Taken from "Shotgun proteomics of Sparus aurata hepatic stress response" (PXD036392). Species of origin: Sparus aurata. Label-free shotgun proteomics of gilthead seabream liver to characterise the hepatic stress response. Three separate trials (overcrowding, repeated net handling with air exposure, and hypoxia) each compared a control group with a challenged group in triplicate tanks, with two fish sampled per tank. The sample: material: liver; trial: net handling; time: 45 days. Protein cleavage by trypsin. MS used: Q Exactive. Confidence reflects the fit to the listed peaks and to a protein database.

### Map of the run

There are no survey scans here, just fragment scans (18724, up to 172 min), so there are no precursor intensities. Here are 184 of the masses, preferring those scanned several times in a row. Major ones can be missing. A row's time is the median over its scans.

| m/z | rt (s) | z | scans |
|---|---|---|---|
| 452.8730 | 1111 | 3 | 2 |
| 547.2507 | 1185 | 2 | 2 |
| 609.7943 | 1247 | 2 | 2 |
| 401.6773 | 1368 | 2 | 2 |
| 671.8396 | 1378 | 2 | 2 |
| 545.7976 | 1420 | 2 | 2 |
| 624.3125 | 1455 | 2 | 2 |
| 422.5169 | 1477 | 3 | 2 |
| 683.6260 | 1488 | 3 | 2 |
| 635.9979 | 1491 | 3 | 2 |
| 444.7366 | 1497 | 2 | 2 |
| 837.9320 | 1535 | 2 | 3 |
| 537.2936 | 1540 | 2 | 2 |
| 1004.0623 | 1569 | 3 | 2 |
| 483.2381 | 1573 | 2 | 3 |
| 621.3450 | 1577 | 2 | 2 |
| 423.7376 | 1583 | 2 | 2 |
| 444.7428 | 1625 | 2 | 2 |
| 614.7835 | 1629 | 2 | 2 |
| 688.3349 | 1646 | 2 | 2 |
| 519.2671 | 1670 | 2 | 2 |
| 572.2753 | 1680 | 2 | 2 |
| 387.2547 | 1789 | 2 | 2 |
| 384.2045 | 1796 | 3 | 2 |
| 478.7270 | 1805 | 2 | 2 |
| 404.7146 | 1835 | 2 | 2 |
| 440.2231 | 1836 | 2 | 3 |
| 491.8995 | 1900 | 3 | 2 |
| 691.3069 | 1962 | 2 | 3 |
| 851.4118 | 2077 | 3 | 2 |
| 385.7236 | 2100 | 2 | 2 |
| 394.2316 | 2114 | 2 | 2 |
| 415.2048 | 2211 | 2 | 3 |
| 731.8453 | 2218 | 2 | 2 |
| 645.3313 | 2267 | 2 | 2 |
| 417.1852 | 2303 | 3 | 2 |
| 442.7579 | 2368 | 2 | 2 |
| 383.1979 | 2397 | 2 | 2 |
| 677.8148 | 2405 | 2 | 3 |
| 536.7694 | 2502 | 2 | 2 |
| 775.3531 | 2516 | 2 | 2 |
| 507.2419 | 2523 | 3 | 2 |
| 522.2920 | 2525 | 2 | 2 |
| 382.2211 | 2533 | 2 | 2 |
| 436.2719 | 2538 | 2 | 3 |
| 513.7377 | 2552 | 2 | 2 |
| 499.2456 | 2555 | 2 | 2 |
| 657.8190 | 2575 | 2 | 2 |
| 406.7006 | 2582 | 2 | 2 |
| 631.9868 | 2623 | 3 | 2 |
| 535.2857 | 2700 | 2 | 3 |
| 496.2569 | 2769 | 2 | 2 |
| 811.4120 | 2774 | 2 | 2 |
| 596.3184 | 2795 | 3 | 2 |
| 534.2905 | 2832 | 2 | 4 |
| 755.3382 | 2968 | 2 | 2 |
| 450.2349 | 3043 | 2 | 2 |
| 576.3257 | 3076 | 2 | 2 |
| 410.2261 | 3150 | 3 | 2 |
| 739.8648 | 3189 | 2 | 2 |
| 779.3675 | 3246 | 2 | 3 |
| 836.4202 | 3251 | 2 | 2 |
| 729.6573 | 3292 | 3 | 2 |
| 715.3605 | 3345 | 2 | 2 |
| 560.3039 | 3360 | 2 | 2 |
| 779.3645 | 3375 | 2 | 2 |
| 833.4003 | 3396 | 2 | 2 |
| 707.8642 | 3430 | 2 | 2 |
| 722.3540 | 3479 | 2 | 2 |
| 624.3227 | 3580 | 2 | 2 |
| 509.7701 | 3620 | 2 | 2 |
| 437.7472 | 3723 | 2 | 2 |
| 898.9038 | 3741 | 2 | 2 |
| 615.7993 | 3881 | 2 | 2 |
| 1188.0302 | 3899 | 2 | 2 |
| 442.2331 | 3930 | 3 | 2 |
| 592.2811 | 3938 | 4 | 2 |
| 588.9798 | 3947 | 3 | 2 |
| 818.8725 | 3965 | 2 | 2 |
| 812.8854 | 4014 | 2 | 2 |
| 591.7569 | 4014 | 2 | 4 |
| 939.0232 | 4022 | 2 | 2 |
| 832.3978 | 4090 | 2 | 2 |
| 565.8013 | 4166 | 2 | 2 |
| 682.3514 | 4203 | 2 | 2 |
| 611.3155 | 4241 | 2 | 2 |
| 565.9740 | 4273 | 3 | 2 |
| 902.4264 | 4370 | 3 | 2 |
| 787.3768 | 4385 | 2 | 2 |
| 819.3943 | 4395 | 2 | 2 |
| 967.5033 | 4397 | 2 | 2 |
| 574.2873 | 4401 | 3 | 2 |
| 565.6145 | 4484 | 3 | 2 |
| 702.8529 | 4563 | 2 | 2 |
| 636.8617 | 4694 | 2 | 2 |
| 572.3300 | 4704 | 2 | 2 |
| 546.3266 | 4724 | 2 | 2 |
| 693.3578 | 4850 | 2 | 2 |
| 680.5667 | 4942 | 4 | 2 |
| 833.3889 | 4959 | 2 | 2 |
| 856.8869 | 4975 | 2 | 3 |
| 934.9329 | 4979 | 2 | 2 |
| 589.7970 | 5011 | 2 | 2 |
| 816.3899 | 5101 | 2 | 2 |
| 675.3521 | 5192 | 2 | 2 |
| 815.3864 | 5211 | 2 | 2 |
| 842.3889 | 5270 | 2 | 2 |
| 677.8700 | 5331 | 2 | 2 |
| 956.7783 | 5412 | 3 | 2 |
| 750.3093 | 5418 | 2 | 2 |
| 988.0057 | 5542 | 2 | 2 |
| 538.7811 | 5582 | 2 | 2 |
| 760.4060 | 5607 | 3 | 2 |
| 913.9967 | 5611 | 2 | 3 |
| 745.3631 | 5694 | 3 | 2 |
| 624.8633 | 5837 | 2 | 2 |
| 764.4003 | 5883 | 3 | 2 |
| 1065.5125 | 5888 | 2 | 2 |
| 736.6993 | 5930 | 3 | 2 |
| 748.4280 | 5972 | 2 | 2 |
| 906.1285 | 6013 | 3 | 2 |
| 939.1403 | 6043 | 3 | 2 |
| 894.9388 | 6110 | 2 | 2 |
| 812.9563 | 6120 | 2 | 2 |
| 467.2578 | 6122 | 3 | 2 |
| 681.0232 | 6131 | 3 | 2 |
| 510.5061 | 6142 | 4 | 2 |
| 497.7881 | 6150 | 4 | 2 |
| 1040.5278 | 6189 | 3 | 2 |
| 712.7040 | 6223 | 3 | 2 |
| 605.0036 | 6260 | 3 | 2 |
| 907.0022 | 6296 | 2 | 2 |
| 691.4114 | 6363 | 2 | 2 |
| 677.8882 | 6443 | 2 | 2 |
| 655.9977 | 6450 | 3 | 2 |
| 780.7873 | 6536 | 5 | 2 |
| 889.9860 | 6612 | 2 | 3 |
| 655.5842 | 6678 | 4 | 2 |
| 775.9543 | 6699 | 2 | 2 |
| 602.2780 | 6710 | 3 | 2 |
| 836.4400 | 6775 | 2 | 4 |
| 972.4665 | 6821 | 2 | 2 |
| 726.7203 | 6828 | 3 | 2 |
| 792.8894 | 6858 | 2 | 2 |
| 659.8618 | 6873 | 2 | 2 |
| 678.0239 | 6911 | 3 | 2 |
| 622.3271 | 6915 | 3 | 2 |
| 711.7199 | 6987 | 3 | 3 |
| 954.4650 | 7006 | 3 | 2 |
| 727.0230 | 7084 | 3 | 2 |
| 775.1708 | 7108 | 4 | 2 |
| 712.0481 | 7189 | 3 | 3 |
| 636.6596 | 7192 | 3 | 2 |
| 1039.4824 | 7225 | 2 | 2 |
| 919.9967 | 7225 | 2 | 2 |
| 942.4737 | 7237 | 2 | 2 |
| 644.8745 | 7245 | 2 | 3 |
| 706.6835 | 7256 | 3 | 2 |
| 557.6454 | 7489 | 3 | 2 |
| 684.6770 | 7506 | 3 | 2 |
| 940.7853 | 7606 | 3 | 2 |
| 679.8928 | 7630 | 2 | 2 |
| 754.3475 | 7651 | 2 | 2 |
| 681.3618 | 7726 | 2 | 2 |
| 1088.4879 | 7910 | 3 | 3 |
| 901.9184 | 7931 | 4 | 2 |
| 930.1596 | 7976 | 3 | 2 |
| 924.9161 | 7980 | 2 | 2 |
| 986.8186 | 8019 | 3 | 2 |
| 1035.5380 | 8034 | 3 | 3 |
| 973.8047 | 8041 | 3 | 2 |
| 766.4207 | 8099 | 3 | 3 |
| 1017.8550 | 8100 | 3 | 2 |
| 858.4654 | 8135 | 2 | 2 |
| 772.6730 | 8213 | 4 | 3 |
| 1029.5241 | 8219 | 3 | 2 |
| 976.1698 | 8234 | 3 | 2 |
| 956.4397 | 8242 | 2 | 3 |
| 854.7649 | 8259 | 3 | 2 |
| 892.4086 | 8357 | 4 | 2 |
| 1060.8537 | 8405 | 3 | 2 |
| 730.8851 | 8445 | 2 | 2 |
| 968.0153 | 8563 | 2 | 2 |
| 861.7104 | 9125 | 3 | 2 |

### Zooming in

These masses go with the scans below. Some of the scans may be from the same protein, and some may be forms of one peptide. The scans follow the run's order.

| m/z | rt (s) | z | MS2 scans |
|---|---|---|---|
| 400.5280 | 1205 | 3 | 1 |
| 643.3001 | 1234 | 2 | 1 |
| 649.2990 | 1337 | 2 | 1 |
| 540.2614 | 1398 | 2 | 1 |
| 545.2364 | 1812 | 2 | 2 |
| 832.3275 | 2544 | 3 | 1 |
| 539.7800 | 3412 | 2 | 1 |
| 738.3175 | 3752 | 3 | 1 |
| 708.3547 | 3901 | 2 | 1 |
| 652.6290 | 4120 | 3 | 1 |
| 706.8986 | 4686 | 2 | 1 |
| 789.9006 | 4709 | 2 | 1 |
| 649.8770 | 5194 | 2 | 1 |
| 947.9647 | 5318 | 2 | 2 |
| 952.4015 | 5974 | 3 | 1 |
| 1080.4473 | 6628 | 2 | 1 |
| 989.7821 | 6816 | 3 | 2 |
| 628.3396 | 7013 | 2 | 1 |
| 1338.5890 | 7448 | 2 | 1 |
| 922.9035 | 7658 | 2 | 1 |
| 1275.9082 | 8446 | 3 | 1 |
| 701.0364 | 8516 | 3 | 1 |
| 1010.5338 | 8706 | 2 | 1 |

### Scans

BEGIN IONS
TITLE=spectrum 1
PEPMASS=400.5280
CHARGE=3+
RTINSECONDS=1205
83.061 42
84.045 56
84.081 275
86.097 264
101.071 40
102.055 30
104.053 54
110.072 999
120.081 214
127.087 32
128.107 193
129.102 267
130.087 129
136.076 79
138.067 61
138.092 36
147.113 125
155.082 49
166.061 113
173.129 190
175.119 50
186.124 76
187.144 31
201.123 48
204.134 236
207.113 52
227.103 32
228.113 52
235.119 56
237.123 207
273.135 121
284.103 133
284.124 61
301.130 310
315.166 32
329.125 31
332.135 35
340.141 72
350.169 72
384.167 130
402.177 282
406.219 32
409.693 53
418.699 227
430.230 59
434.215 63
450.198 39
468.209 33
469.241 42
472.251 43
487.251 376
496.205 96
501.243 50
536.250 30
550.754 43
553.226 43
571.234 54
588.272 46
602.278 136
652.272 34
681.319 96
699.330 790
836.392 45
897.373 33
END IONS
Proposed peptides:
  VTYHPDGPEGK (99%)
Annotation: 147.113 = y1 | 204.134 = y2 | 430.230 = y4 | 487.251 = y5 | 602.278 = y6 | 699.330 = y7 | 350.169 = y7^2 | 836.392 = y8 | 418.699 = y8^2 | 550.754 = y10^2 | 201.123 = b2 | 501.243 = b4 | 129.102 = y1-H2O | 130.087 = y1-NH3 | 186.124 = y2-H2O | 315.166 = y3-H2O | 469.241 = y5-H2O | 681.319 = y7-H2O | 409.693 = y8-H2O^2 | 173.129 = a2 | 127.087 = internal-GP-CO | 155.082 = internal-GP | 227.103 = internal-PE | 235.119 = internal-HP | 273.135 = internal-YH-CO | 284.124 = internal-GPE | 301.130 = internal-YH | 384.167 = internal-TYH-H2O | 402.177 = internal-TYH | 496.205 = internal-PDGPE | 553.226 = internal-PDGPEG | 84.045 = E-H2O immonium | 84.081 = K-NH3 immonium | 102.055 = E immonium | 110.072 = H immonium | 136.076 = Y immonium

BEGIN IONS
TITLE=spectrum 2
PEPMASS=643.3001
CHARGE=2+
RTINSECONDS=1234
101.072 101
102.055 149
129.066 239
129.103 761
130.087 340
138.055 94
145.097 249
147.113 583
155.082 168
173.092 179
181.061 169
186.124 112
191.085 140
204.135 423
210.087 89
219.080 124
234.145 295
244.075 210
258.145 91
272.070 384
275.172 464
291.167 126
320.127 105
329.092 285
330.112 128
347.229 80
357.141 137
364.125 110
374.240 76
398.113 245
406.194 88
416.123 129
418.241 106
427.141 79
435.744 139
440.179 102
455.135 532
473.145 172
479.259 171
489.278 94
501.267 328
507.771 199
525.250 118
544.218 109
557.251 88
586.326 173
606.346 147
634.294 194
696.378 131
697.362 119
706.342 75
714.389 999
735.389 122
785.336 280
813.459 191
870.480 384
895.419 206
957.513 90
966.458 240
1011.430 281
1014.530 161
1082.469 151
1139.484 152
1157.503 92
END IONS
Proposed peptides:
  [Gln->pyro-Glu]-QC[Carbamidomethyl]GSGVGRPEAGK (99%)
Annotation: 147.113 = y1 | 204.135 = y2 | 275.172 = y3 | 501.267 = y5 | 714.389 = y7 | 813.459 = y8 | 870.480 = y9 | 435.744 = y9^2 | 957.513 = y10 | 479.259 = y10^2 | 1014.530 = y11 | 507.771 = y11^2 | 272.070 = b2 | 329.092 = b3 | 416.123 = b4 | 473.145 = b5 | 785.336 = b8 | 1011.430 = b10 | 1082.469 = b11 | 1139.484 = b12 | 129.103 = y1-H2O | 130.087 = y1-NH3 | 186.124 = y2-H2O | 258.145 = y3-NH3 | 696.378 = y7-H2O | 697.362 = y7-NH3 | 398.113 = b4-H2O | 455.135 = b5-H2O | 244.075 = a2 | 634.294 = p-H2O^2 | 129.066 = internal-AG | 101.072 = Q immonium | 102.055 = E immonium

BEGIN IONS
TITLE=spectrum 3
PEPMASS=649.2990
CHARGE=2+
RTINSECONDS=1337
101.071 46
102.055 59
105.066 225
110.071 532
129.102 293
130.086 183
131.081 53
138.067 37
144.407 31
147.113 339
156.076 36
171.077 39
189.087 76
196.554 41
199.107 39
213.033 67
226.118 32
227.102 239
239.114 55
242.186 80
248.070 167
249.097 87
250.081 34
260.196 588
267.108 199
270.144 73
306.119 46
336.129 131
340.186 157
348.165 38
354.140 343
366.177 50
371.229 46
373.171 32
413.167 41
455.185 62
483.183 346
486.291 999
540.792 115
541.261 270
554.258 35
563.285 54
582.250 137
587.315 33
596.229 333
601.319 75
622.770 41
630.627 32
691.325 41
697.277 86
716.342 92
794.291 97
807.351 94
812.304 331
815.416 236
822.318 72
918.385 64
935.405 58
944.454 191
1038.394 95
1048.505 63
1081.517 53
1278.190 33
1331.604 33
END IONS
Proposed peptides:
  SEHEVDDPELK (99%)
Annotation: 147.113 = y1 | 260.196 = y2 | 486.291 = y4 | 601.319 = y5 | 716.342 = y6 | 815.416 = y7 | 944.454 = y8 | 1081.517 = y9 | 541.261 = y9^2 | 354.140 = b3 | 483.183 = b4 | 582.250 = b5 | 697.277 = b6 | 812.304 = b7 | 455.185 = b8^2 | 1038.394 = b9 | 129.102 = y1-H2O | 130.086 = y1-NH3 | 242.186 = y2-H2O | 371.229 = y3-H2O | 336.129 = b3-H2O | 794.291 = b7-H2O | 189.087 = a2 | 554.258 = a5 | 199.107 = internal-PE-CO | 227.102 = internal-PE | 239.114 = internal-EH-CO | 249.097 = internal-EH-H2O | 267.108 = internal-EH | 340.186 = internal-PEL | 348.165 = internal-HEV-H2O | 366.177 = internal-HEV | 102.055 = E immonium | 110.071 = H immonium

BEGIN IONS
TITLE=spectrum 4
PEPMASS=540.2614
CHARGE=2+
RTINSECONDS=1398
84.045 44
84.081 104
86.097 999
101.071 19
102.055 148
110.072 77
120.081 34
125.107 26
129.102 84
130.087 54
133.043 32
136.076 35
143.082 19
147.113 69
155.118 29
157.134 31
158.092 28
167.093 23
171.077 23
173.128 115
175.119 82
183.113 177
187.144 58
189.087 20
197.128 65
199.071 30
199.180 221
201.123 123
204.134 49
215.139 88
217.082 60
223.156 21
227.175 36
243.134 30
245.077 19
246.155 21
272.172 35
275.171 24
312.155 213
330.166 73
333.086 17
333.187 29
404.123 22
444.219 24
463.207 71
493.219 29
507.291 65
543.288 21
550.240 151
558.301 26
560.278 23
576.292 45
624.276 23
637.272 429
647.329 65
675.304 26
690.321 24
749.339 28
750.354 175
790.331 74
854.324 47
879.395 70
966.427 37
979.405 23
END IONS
Proposed peptides:
  LSEISGC[Carbamidomethyl]SAR (99%)
Annotation: 175.119 = y1 | 246.155 = y2 | 333.187 = y3 | 493.219 = y4 | 550.240 = y5 | 637.272 = y6 | 750.354 = y7 | 879.395 = y8 | 966.427 = y9 | 201.123 = b2 | 330.166 = b3 | 158.092 = y1-NH3 | 183.113 = b2-H2O | 312.155 = b3-H2O | 173.128 = a2 | 189.087 = internal-SE-CO | 199.071 = internal-SE-H2O | 215.139 = internal-EI-CO | 217.082 = internal-SE | 243.134 = internal-EI | 84.045 = E-H2O immonium | 86.097 = L/I immonium | 102.055 = E immonium | 133.043 = C(cam) immonium

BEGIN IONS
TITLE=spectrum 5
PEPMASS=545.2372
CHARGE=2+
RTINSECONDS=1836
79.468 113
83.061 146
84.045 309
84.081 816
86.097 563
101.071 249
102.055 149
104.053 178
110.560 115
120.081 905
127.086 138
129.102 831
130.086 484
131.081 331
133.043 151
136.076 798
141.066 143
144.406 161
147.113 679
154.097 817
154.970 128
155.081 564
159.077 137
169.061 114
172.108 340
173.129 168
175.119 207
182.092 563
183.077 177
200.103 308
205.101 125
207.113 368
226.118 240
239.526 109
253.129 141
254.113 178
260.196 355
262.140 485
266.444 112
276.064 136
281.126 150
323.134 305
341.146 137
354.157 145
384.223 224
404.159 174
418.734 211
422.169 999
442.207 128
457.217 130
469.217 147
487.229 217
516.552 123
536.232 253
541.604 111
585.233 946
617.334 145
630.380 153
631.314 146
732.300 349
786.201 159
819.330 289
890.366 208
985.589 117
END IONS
Proposed peptides:
  QAASFYC[Carbamidomethyl]DK (99%)
Annotation: 147.113 = y1 | 262.140 = y2 | 422.169 = y3 | 585.233 = y4 | 732.300 = y5 | 819.330 = y6 | 890.366 = y7 | 200.103 = b2 | 129.102 = y1-H2O | 130.086 = y1-NH3 | 404.159 = y3-H2O | 182.092 = b2-H2O | 183.077 = b2-NH3 | 253.129 = b3-H2O | 254.113 = b3-NH3 | 341.146 = b4-NH3 | 487.229 = b5-H2O | 101.071 = a1 | 172.108 = a2 | 536.232 = p-H2O^2 | 131.081 = internal-AS-CO | 141.066 = internal-AS-H2O | 159.077 = internal-AS | 276.064 = internal-C[Carbamidomethyl]D | 84.045 = Q-NH3 immonium | 84.081 = K-NH3 immonium | 120.081 = F immonium | 133.043 = C(cam) immonium | 136.076 = Y immonium

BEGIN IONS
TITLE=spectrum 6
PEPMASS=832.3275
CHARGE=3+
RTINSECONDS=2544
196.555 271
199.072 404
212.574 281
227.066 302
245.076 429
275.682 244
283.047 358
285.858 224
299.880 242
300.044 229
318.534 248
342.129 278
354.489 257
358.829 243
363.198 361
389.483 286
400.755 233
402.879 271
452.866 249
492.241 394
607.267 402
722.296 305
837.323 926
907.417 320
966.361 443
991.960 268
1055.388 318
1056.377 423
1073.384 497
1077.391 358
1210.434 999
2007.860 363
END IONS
Proposed peptides:
  EDDPEDKDEIVDEEDDDESTR (90%)
Annotation: 363.198 = y3 | 492.241 = y4 | 607.267 = y5 | 722.296 = y6 | 837.323 = y7 | 966.361 = y8 | 1210.434 = y10 | 245.076 = b2 | 1073.384 = b9 | 1077.391 = y9-H2O | 227.066 = b2-H2O | 1055.388 = b9-H2O | 342.129 = internal-DPE

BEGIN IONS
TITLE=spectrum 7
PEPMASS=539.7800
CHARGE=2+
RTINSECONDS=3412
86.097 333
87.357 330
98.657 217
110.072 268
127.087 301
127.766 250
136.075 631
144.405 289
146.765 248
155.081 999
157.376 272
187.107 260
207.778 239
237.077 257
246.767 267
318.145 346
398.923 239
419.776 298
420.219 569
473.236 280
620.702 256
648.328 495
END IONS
Proposed peptides:
  PGYLLDTSGR (80%)
Annotation: 420.219 = y4 | 648.328 = y6 | 155.081 = b2 | 318.145 = b3 | 127.087 = a2 | 86.097 = L/I immonium | 136.075 = Y immonium

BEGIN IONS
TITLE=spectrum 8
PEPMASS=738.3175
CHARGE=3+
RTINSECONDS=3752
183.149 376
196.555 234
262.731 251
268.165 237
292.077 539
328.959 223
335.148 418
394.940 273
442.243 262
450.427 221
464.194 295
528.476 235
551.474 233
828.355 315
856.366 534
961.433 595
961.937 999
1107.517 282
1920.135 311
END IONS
Proposed peptides:
  MC[Carbamidomethyl]PLGPGYTTDGRDIDEC[Carbamidomethyl]R (60%)
Annotation: 335.148 = y2 | 464.194 = y3 | 856.366 = y15^2 | 961.433 = y17^2 | 292.077 = b2 | 268.165 = internal-PLG | 961.937 = y17^2 iso1

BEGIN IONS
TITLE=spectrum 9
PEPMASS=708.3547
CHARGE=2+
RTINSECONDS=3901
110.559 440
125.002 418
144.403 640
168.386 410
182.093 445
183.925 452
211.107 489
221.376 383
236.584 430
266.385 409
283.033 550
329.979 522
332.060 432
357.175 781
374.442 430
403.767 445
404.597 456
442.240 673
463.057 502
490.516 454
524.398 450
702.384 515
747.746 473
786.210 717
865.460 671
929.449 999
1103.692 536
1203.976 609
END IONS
Proposed peptides: no confident match

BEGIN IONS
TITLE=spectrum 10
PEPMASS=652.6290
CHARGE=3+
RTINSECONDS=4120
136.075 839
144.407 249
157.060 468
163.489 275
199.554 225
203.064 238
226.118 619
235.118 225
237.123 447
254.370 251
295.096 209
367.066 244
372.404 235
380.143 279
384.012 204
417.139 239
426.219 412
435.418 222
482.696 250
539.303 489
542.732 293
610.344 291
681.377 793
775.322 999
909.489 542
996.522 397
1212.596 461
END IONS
Proposed peptides:
  SDGGYTYDTSDLAALHNR (90%)
Annotation: 426.219 = y3 | 539.303 = y4 | 610.344 = y5 | 681.377 = y6 | 909.489 = y8 | 996.522 = y9 | 1212.596 = y11 | 203.064 = b2 | 380.143 = internal-TYD | 136.075 = Y immonium

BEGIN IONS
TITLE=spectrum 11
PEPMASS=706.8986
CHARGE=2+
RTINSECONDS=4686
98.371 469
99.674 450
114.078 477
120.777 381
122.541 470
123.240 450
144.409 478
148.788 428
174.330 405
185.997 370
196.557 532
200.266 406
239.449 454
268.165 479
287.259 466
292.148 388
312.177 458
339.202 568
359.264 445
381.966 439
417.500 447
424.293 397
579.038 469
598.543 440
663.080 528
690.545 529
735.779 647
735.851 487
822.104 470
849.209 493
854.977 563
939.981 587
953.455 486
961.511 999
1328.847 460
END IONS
Proposed peptides:
  LGPALAC[Carbamidomethyl]GNTVVLK (60%)
Annotation: 359.264 = y3 | 961.511 = y9 | 268.165 = b3 | 339.202 = b4

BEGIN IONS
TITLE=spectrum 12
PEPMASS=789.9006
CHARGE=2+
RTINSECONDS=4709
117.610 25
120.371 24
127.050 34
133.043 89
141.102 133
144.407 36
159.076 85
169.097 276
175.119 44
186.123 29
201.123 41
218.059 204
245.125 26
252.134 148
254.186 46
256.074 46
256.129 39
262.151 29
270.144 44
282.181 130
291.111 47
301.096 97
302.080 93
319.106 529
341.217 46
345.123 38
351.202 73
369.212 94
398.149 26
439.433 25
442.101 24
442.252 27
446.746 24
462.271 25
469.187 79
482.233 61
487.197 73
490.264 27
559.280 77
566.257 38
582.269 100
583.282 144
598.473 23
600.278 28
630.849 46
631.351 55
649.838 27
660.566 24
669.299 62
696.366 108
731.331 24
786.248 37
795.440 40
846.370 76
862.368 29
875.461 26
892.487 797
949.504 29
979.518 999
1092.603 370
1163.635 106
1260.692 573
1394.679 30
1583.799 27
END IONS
Proposed peptides:
  C[Carbamidomethyl]GTPAISPVITGYSR (99%)
Annotation: 175.119 = y1 | 262.151 = y2 | 482.233 = y4 | 583.282 = y5 | 696.366 = y6 | 795.440 = y7 | 892.487 = y8 | 446.746 = y8^2 | 979.518 = y9 | 490.264 = y9^2 | 1092.603 = y10 | 1163.635 = y11 | 1260.692 = y12 | 630.849 = y12^2 | 218.059 = b2 | 319.106 = b3 | 487.197 = b5 | 600.278 = b6 | 245.125 = y2-NH3 | 566.257 = y5-NH3 | 875.461 = y8-NH3 | 301.096 = b3-H2O | 398.149 = b4-H2O | 469.187 = b5-H2O | 582.269 = b6-H2O | 669.299 = b7-H2O | 133.043 = a1 | 291.111 = a3 | 141.102 = internal-PA-CO | 159.076 = internal-GT | 169.097 = internal-PA | 201.123 = internal-IS | 252.134 = internal-TPA-H2O | 256.129 = internal-GTP | 270.144 = internal-TPA | 282.181 = internal-PAI | 369.212 = internal-PAIS | 631.351 = y12^2 iso1

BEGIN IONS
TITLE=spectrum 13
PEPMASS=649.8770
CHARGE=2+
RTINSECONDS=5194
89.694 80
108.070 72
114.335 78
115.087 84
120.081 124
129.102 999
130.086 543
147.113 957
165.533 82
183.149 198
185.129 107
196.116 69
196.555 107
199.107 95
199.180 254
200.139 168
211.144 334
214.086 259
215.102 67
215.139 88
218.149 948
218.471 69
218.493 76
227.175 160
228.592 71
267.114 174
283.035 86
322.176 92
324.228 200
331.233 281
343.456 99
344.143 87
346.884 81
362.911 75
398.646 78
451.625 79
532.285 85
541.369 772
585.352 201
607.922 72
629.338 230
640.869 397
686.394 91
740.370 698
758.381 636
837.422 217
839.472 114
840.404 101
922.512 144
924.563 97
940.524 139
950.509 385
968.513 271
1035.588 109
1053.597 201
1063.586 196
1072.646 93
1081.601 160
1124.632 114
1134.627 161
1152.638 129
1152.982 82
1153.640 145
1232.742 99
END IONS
Proposed peptides:
  EPLFRDPLLAK (98%)
Annotation: 147.113 = y1 | 218.149 = y2 | 331.233 = y3 | 541.369 = y5 | 1072.646 = y9 | 585.352 = y10^2 | 758.381 = b6 | 968.513 = b8 | 1081.601 = b9 | 1152.638 = b10 | 129.102 = y1-H2O | 130.086 = y1-NH3 | 200.139 = y2-H2O | 740.370 = b6-H2O | 837.422 = b7-H2O | 950.509 = b8-H2O | 1063.586 = b9-H2O | 1134.627 = b10-H2O | 199.107 = a2 | 940.524 = a8 | 640.869 = p-H2O^2 | 183.149 = internal-PL-CO | 185.129 = internal-LA | 199.180 = internal-LL-CO | 211.144 = internal-PL | 227.175 = internal-LL | 324.228 = internal-PLL | 532.285 = internal-LFRD | 629.338 = internal-PLFRD | 120.081 = F immonium | 1153.640 = b10 iso1

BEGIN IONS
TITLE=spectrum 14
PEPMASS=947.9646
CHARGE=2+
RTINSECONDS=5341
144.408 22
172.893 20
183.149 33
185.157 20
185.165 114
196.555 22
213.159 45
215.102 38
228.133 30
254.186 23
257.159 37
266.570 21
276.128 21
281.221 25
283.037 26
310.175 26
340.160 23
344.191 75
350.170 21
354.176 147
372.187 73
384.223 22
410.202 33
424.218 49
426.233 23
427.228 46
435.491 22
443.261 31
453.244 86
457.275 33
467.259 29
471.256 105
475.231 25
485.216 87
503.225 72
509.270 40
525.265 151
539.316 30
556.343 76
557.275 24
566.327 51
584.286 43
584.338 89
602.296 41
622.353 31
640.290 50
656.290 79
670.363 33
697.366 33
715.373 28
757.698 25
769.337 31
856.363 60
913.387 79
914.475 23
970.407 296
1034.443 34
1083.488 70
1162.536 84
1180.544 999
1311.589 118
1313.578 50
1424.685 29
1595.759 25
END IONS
Proposed peptides: no confident match

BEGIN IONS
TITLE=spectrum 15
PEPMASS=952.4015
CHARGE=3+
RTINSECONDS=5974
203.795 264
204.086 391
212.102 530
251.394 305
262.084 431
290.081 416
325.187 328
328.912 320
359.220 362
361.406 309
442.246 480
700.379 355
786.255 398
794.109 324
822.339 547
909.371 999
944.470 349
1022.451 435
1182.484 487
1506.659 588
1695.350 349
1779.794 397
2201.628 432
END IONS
Proposed peptides:
  TC[Carbamidomethyl]LDVDEC[Carbamidomethyl]ELNPNIC[Carbamidomethyl]LSGNC[Carbamidomethyl]ENTK (90%)
Annotation: 822.339 = y7 | 909.371 = y8 | 1022.451 = y9 | 1182.484 = y10 | 1506.659 = y13 | 262.084 = b2 | 325.187 = internal-LNP

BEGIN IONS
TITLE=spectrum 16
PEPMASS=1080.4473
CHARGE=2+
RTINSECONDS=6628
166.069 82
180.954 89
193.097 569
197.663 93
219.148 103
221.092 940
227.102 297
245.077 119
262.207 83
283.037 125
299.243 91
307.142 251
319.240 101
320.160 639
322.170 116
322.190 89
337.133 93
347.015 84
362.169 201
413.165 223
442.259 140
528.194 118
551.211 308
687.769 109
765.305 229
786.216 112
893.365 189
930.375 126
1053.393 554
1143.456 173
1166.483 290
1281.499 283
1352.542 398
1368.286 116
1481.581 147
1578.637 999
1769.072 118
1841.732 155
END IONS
Proposed peptides:
  GYVFDPEADIC[Carbamidomethyl]QDVDEC[Carbamidomethyl]K (99%)
Annotation: 307.142 = y2 | 551.211 = y4 | 765.305 = y6 | 893.365 = y7 | 1053.393 = y8 | 1166.483 = y9 | 1281.499 = y10 | 1352.542 = y11 | 1481.581 = y12 | 1578.637 = y13 | 221.092 = b2 | 320.160 = b3 | 193.097 = a2 | 227.102 = internal-PE | 245.077 = internal-DE | 362.169 = internal-VFD | 413.165 = internal-DPEA

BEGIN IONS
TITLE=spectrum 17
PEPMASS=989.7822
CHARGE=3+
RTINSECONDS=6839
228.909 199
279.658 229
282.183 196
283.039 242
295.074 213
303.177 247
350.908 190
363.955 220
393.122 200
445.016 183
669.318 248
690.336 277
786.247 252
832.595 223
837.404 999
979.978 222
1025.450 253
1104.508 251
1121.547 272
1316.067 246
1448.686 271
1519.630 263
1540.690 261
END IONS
Proposed peptides:
  YKVDYPQMYSEDPETGNIFNC[Carbamidomethyl]IQR (90%)
Annotation: 303.177 = y2 | 690.336 = y5 | 837.404 = y6 | 1121.547 = y9 | 1448.686 = y12 | 669.318 = b5 | 1519.630 = b12 | 1104.508 = y9-NH3

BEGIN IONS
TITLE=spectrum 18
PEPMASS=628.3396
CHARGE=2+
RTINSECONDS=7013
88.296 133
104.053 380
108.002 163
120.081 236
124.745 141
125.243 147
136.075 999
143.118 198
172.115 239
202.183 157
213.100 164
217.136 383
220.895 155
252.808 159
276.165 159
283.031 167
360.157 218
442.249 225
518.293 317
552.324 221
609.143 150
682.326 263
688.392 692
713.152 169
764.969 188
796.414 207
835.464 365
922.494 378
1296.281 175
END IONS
Proposed peptides:
  GLYSFGLLETR (99%)
Annotation: 276.165 = y2 | 518.293 = y4 | 688.392 = y6 | 835.464 = y7 | 922.494 = y8 | 143.118 = a2 | 120.081 = F immonium | 136.075 = Y immonium

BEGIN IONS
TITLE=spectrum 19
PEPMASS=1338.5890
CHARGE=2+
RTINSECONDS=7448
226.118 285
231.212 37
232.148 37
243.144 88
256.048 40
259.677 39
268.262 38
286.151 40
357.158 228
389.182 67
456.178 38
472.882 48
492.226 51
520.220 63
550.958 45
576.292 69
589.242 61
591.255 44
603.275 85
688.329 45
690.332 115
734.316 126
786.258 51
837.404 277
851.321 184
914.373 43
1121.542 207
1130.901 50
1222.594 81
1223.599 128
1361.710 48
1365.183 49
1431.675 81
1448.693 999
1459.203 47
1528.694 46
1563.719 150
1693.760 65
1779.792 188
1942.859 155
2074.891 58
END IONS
Compared with scan 17, this peptide measures about 291.16 Da lighter. The peaks in common include that scan's y5, y6, y9 and y12.
Proposed peptides:
  VDYPQMYSEDPETGNIFNC[Carbamidomethyl]IQR (90%)
Annotation: 576.292 = y4 | 690.332 = y5 | 837.404 = y6 | 1121.542 = y9 | 1222.594 = y10 | 1448.693 = y12 | 1563.719 = y13 | 1779.792 = y15 | 1942.859 = y16 | 603.275 = b5 | 734.316 = b6 | 286.151 = y2-NH3 | 1431.675 = y12-NH3 | 226.118 = internal-PQ | 357.158 = internal-PQM | 389.182 = internal-YPQ | 520.220 = internal-YPQM

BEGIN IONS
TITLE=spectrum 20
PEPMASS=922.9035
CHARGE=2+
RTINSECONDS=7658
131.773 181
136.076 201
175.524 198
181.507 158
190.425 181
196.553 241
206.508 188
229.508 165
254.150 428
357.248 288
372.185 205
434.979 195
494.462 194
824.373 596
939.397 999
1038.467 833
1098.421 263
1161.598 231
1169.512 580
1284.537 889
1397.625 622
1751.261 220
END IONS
Proposed peptides:
  ATGSMLDMVDASSMLC[Carbamidomethyl]R (90%)
Annotation: 824.373 = y7 | 939.397 = y8 | 1038.467 = y9 | 1169.512 = y10 | 1284.537 = y11 | 1397.625 = y12

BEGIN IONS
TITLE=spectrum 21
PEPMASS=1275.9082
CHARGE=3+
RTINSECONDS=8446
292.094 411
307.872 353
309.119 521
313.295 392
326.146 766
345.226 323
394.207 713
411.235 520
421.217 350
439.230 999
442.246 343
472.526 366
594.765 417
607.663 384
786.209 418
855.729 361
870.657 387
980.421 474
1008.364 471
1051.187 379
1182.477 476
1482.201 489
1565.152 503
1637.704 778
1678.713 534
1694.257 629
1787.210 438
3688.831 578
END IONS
Proposed peptides:
  NPNIIFADADMDLAVEQAHQGVFFN[Deamidated]AGQC[Carbamidomethyl]C[Carbamidomethyl]TAGSR (40%)
  NPNIIFADADMDLAVEQAHQGVFFNAGQ[Deamidated]C[Carbamidomethyl]C[Carbamidomethyl]TAGSR (10%)
Annotation for the first candidate: 1182.477 = y11 | 1637.704 = y30^2 | 1694.257 = y31^2 | 326.146 = b3 | 439.230 = b4 | 309.119 = b3-NH3 | 421.217 = b4-H2O | 411.235 = a4

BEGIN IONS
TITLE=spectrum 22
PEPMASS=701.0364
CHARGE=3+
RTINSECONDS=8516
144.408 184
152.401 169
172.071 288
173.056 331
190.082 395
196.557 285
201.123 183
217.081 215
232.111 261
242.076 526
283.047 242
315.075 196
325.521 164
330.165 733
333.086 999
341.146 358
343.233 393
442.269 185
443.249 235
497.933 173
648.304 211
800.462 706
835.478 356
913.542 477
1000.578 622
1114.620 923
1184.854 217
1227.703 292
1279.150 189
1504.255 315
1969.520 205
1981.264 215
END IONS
Proposed peptides:
  DGC[Carbamidomethyl]VLSELINSLSAGNKPVK (90%)
Annotation: 343.233 = y3 | 800.462 = y8 | 913.542 = y9 | 1000.578 = y10 | 1114.620 = y11 | 1227.703 = y12 | 835.478 = y16^2 | 173.056 = b2 | 333.086 = b3 | 315.075 = b3-H2O | 172.071 = internal-GN | 201.123 = internal-LS | 217.081 = internal-SE | 330.165 = internal-LSE | 443.249 = internal-LSEL

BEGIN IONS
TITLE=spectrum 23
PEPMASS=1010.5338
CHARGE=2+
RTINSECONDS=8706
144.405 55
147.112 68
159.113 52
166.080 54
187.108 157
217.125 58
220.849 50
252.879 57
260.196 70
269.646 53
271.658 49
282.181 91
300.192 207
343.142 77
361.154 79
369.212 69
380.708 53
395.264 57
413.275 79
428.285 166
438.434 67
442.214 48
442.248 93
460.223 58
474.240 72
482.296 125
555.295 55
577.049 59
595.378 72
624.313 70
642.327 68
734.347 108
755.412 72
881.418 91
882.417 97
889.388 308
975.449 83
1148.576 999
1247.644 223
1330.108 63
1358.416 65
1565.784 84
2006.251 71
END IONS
Proposed peptides:
  SVILC[Carbamidomethyl]SLVPGIFC[Carbamidomethyl]AGADLK (99%)
Annotation: 147.112 = y1 | 260.196 = y2 | 734.347 = y7 | 881.418 = y8 | 1148.576 = y11 | 1247.644 = y12 | 187.108 = b2 | 300.192 = b3 | 413.275 = b4 | 282.181 = b3-H2O | 395.264 = b4-H2O | 555.295 = b5-H2O | 642.327 = b6-H2O | 755.412 = b7-H2O | 159.113 = a2 | 343.142 = internal-LC[Carbamidomethyl]S-H2O | 361.154 = internal-LC[Carbamidomethyl]S | 460.223 = internal-C[Carbamidomethyl]SLV | 474.240 = internal-ILC[Carbamidomethyl]S | 882.417 = y8 iso1

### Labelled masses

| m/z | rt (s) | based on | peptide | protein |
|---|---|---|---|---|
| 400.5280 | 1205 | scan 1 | VTYHPDGPEGK | KARS1 |
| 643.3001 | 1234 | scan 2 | [Gln->pyro-Glu]-QC[Carbamidomethyl]GSGVGRPEAGK | TAGLN |
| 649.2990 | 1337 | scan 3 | SEHEVDDPELK | pa2g4b |
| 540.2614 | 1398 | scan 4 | LSEISGC[Carbamidomethyl]SAR | mpx |
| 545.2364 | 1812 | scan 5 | QAASFYC[Carbamidomethyl]DK | hpda |
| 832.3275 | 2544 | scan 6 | EDDPEDKDEIVDEEDDDESTR | HSP90B1 |
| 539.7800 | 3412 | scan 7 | PGYLLDTSGR (uncertain) | FBN1, if the peptide is right |
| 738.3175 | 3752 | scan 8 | MC[Carbamidomethyl]PLGPGYTTDGRDIDEC[Carbamidomethyl]R (uncertain) | FBN1, if the peptide is right |
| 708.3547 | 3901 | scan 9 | no label | - |
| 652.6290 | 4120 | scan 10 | SDGGYTYDTSDLAALHNR | RARS1 |
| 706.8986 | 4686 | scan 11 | LGPALAC[Carbamidomethyl]GNTVVLK (uncertain) | ALDH1A2, if the peptide is right |
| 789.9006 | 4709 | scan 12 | C[Carbamidomethyl]GTPAISPVITGYSR | CTRB2 |
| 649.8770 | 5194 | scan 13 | EPLFRDPLLAK | hpda |
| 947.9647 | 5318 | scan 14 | no label | - |
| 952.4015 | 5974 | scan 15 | TC[Carbamidomethyl]LDVDEC[Carbamidomethyl]ELNPNIC[Carbamidomethyl]LSGNC[Carbamidomethyl]ENTK | FBN1 |
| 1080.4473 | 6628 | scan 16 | GYVFDPEADIC[Carbamidomethyl]QDVDEC[Carbamidomethyl]K | FBN1 |
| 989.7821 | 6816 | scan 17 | YKVDYPQMYSEDPETGNIFNC[Carbamidomethyl]IQR | MGST3 |
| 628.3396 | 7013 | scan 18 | GLYSFGLLETR | TTC38 |
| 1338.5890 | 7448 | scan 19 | VDYPQMYSEDPETGNIFNC[Carbamidomethyl]IQR | MGST3 |
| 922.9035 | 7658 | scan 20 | ATGSMLDMVDASSMLC[Carbamidomethyl]R | TTC38 |
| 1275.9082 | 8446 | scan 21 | NPNIIFADADMDLAVEQAHQGVFFN[Deamidated]AGQC[Carbamidomethyl]C[Carbamidomethyl]TAGSR (only a guess) | ALDH1A2, if the peptide is right |
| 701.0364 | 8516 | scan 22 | DGC[Carbamidomethyl]VLSELINSLSAGNKPVK | TAGLN |
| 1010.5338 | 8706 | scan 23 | SVILC[Carbamidomethyl]SLVPGIFC[Carbamidomethyl]AGADLK | AUH |

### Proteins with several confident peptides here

- Scans 2 and 22: 2 peptides of Transgelin (TAGLN, A0A671TGS5). These scans cover residues 44-56 and 65-84 of its 204 residues.
- Scans 5 and 13: 2 peptides of 4-hydroxyphenylpyruvate dioxygenase (hpda, A0A671TRB6). These scans cover residues 31-39 and 163-173 of its 395 residues.
- Scans 15 and 16: 2 peptides of Fibrillin-1 (FBN1, A0A671W6E2). These scans cover residues 746-763 and 1228-1251 of its 2740 residues. Scans 7 and 8 may belong here too.
- Scans 17 and 19: 2 peptides of Glutathione S-transferase 3, mitochondrial (MGST3, A0A671W1S7). These scans cover residues 36-59 of its 154 residues.
- Scans 18 and 20: 2 peptides of Tetratricopeptide repeat protein 38 (TTC38, A0A671YTU2). These scans cover residues 186-196 and 287-303 of its 469 residues.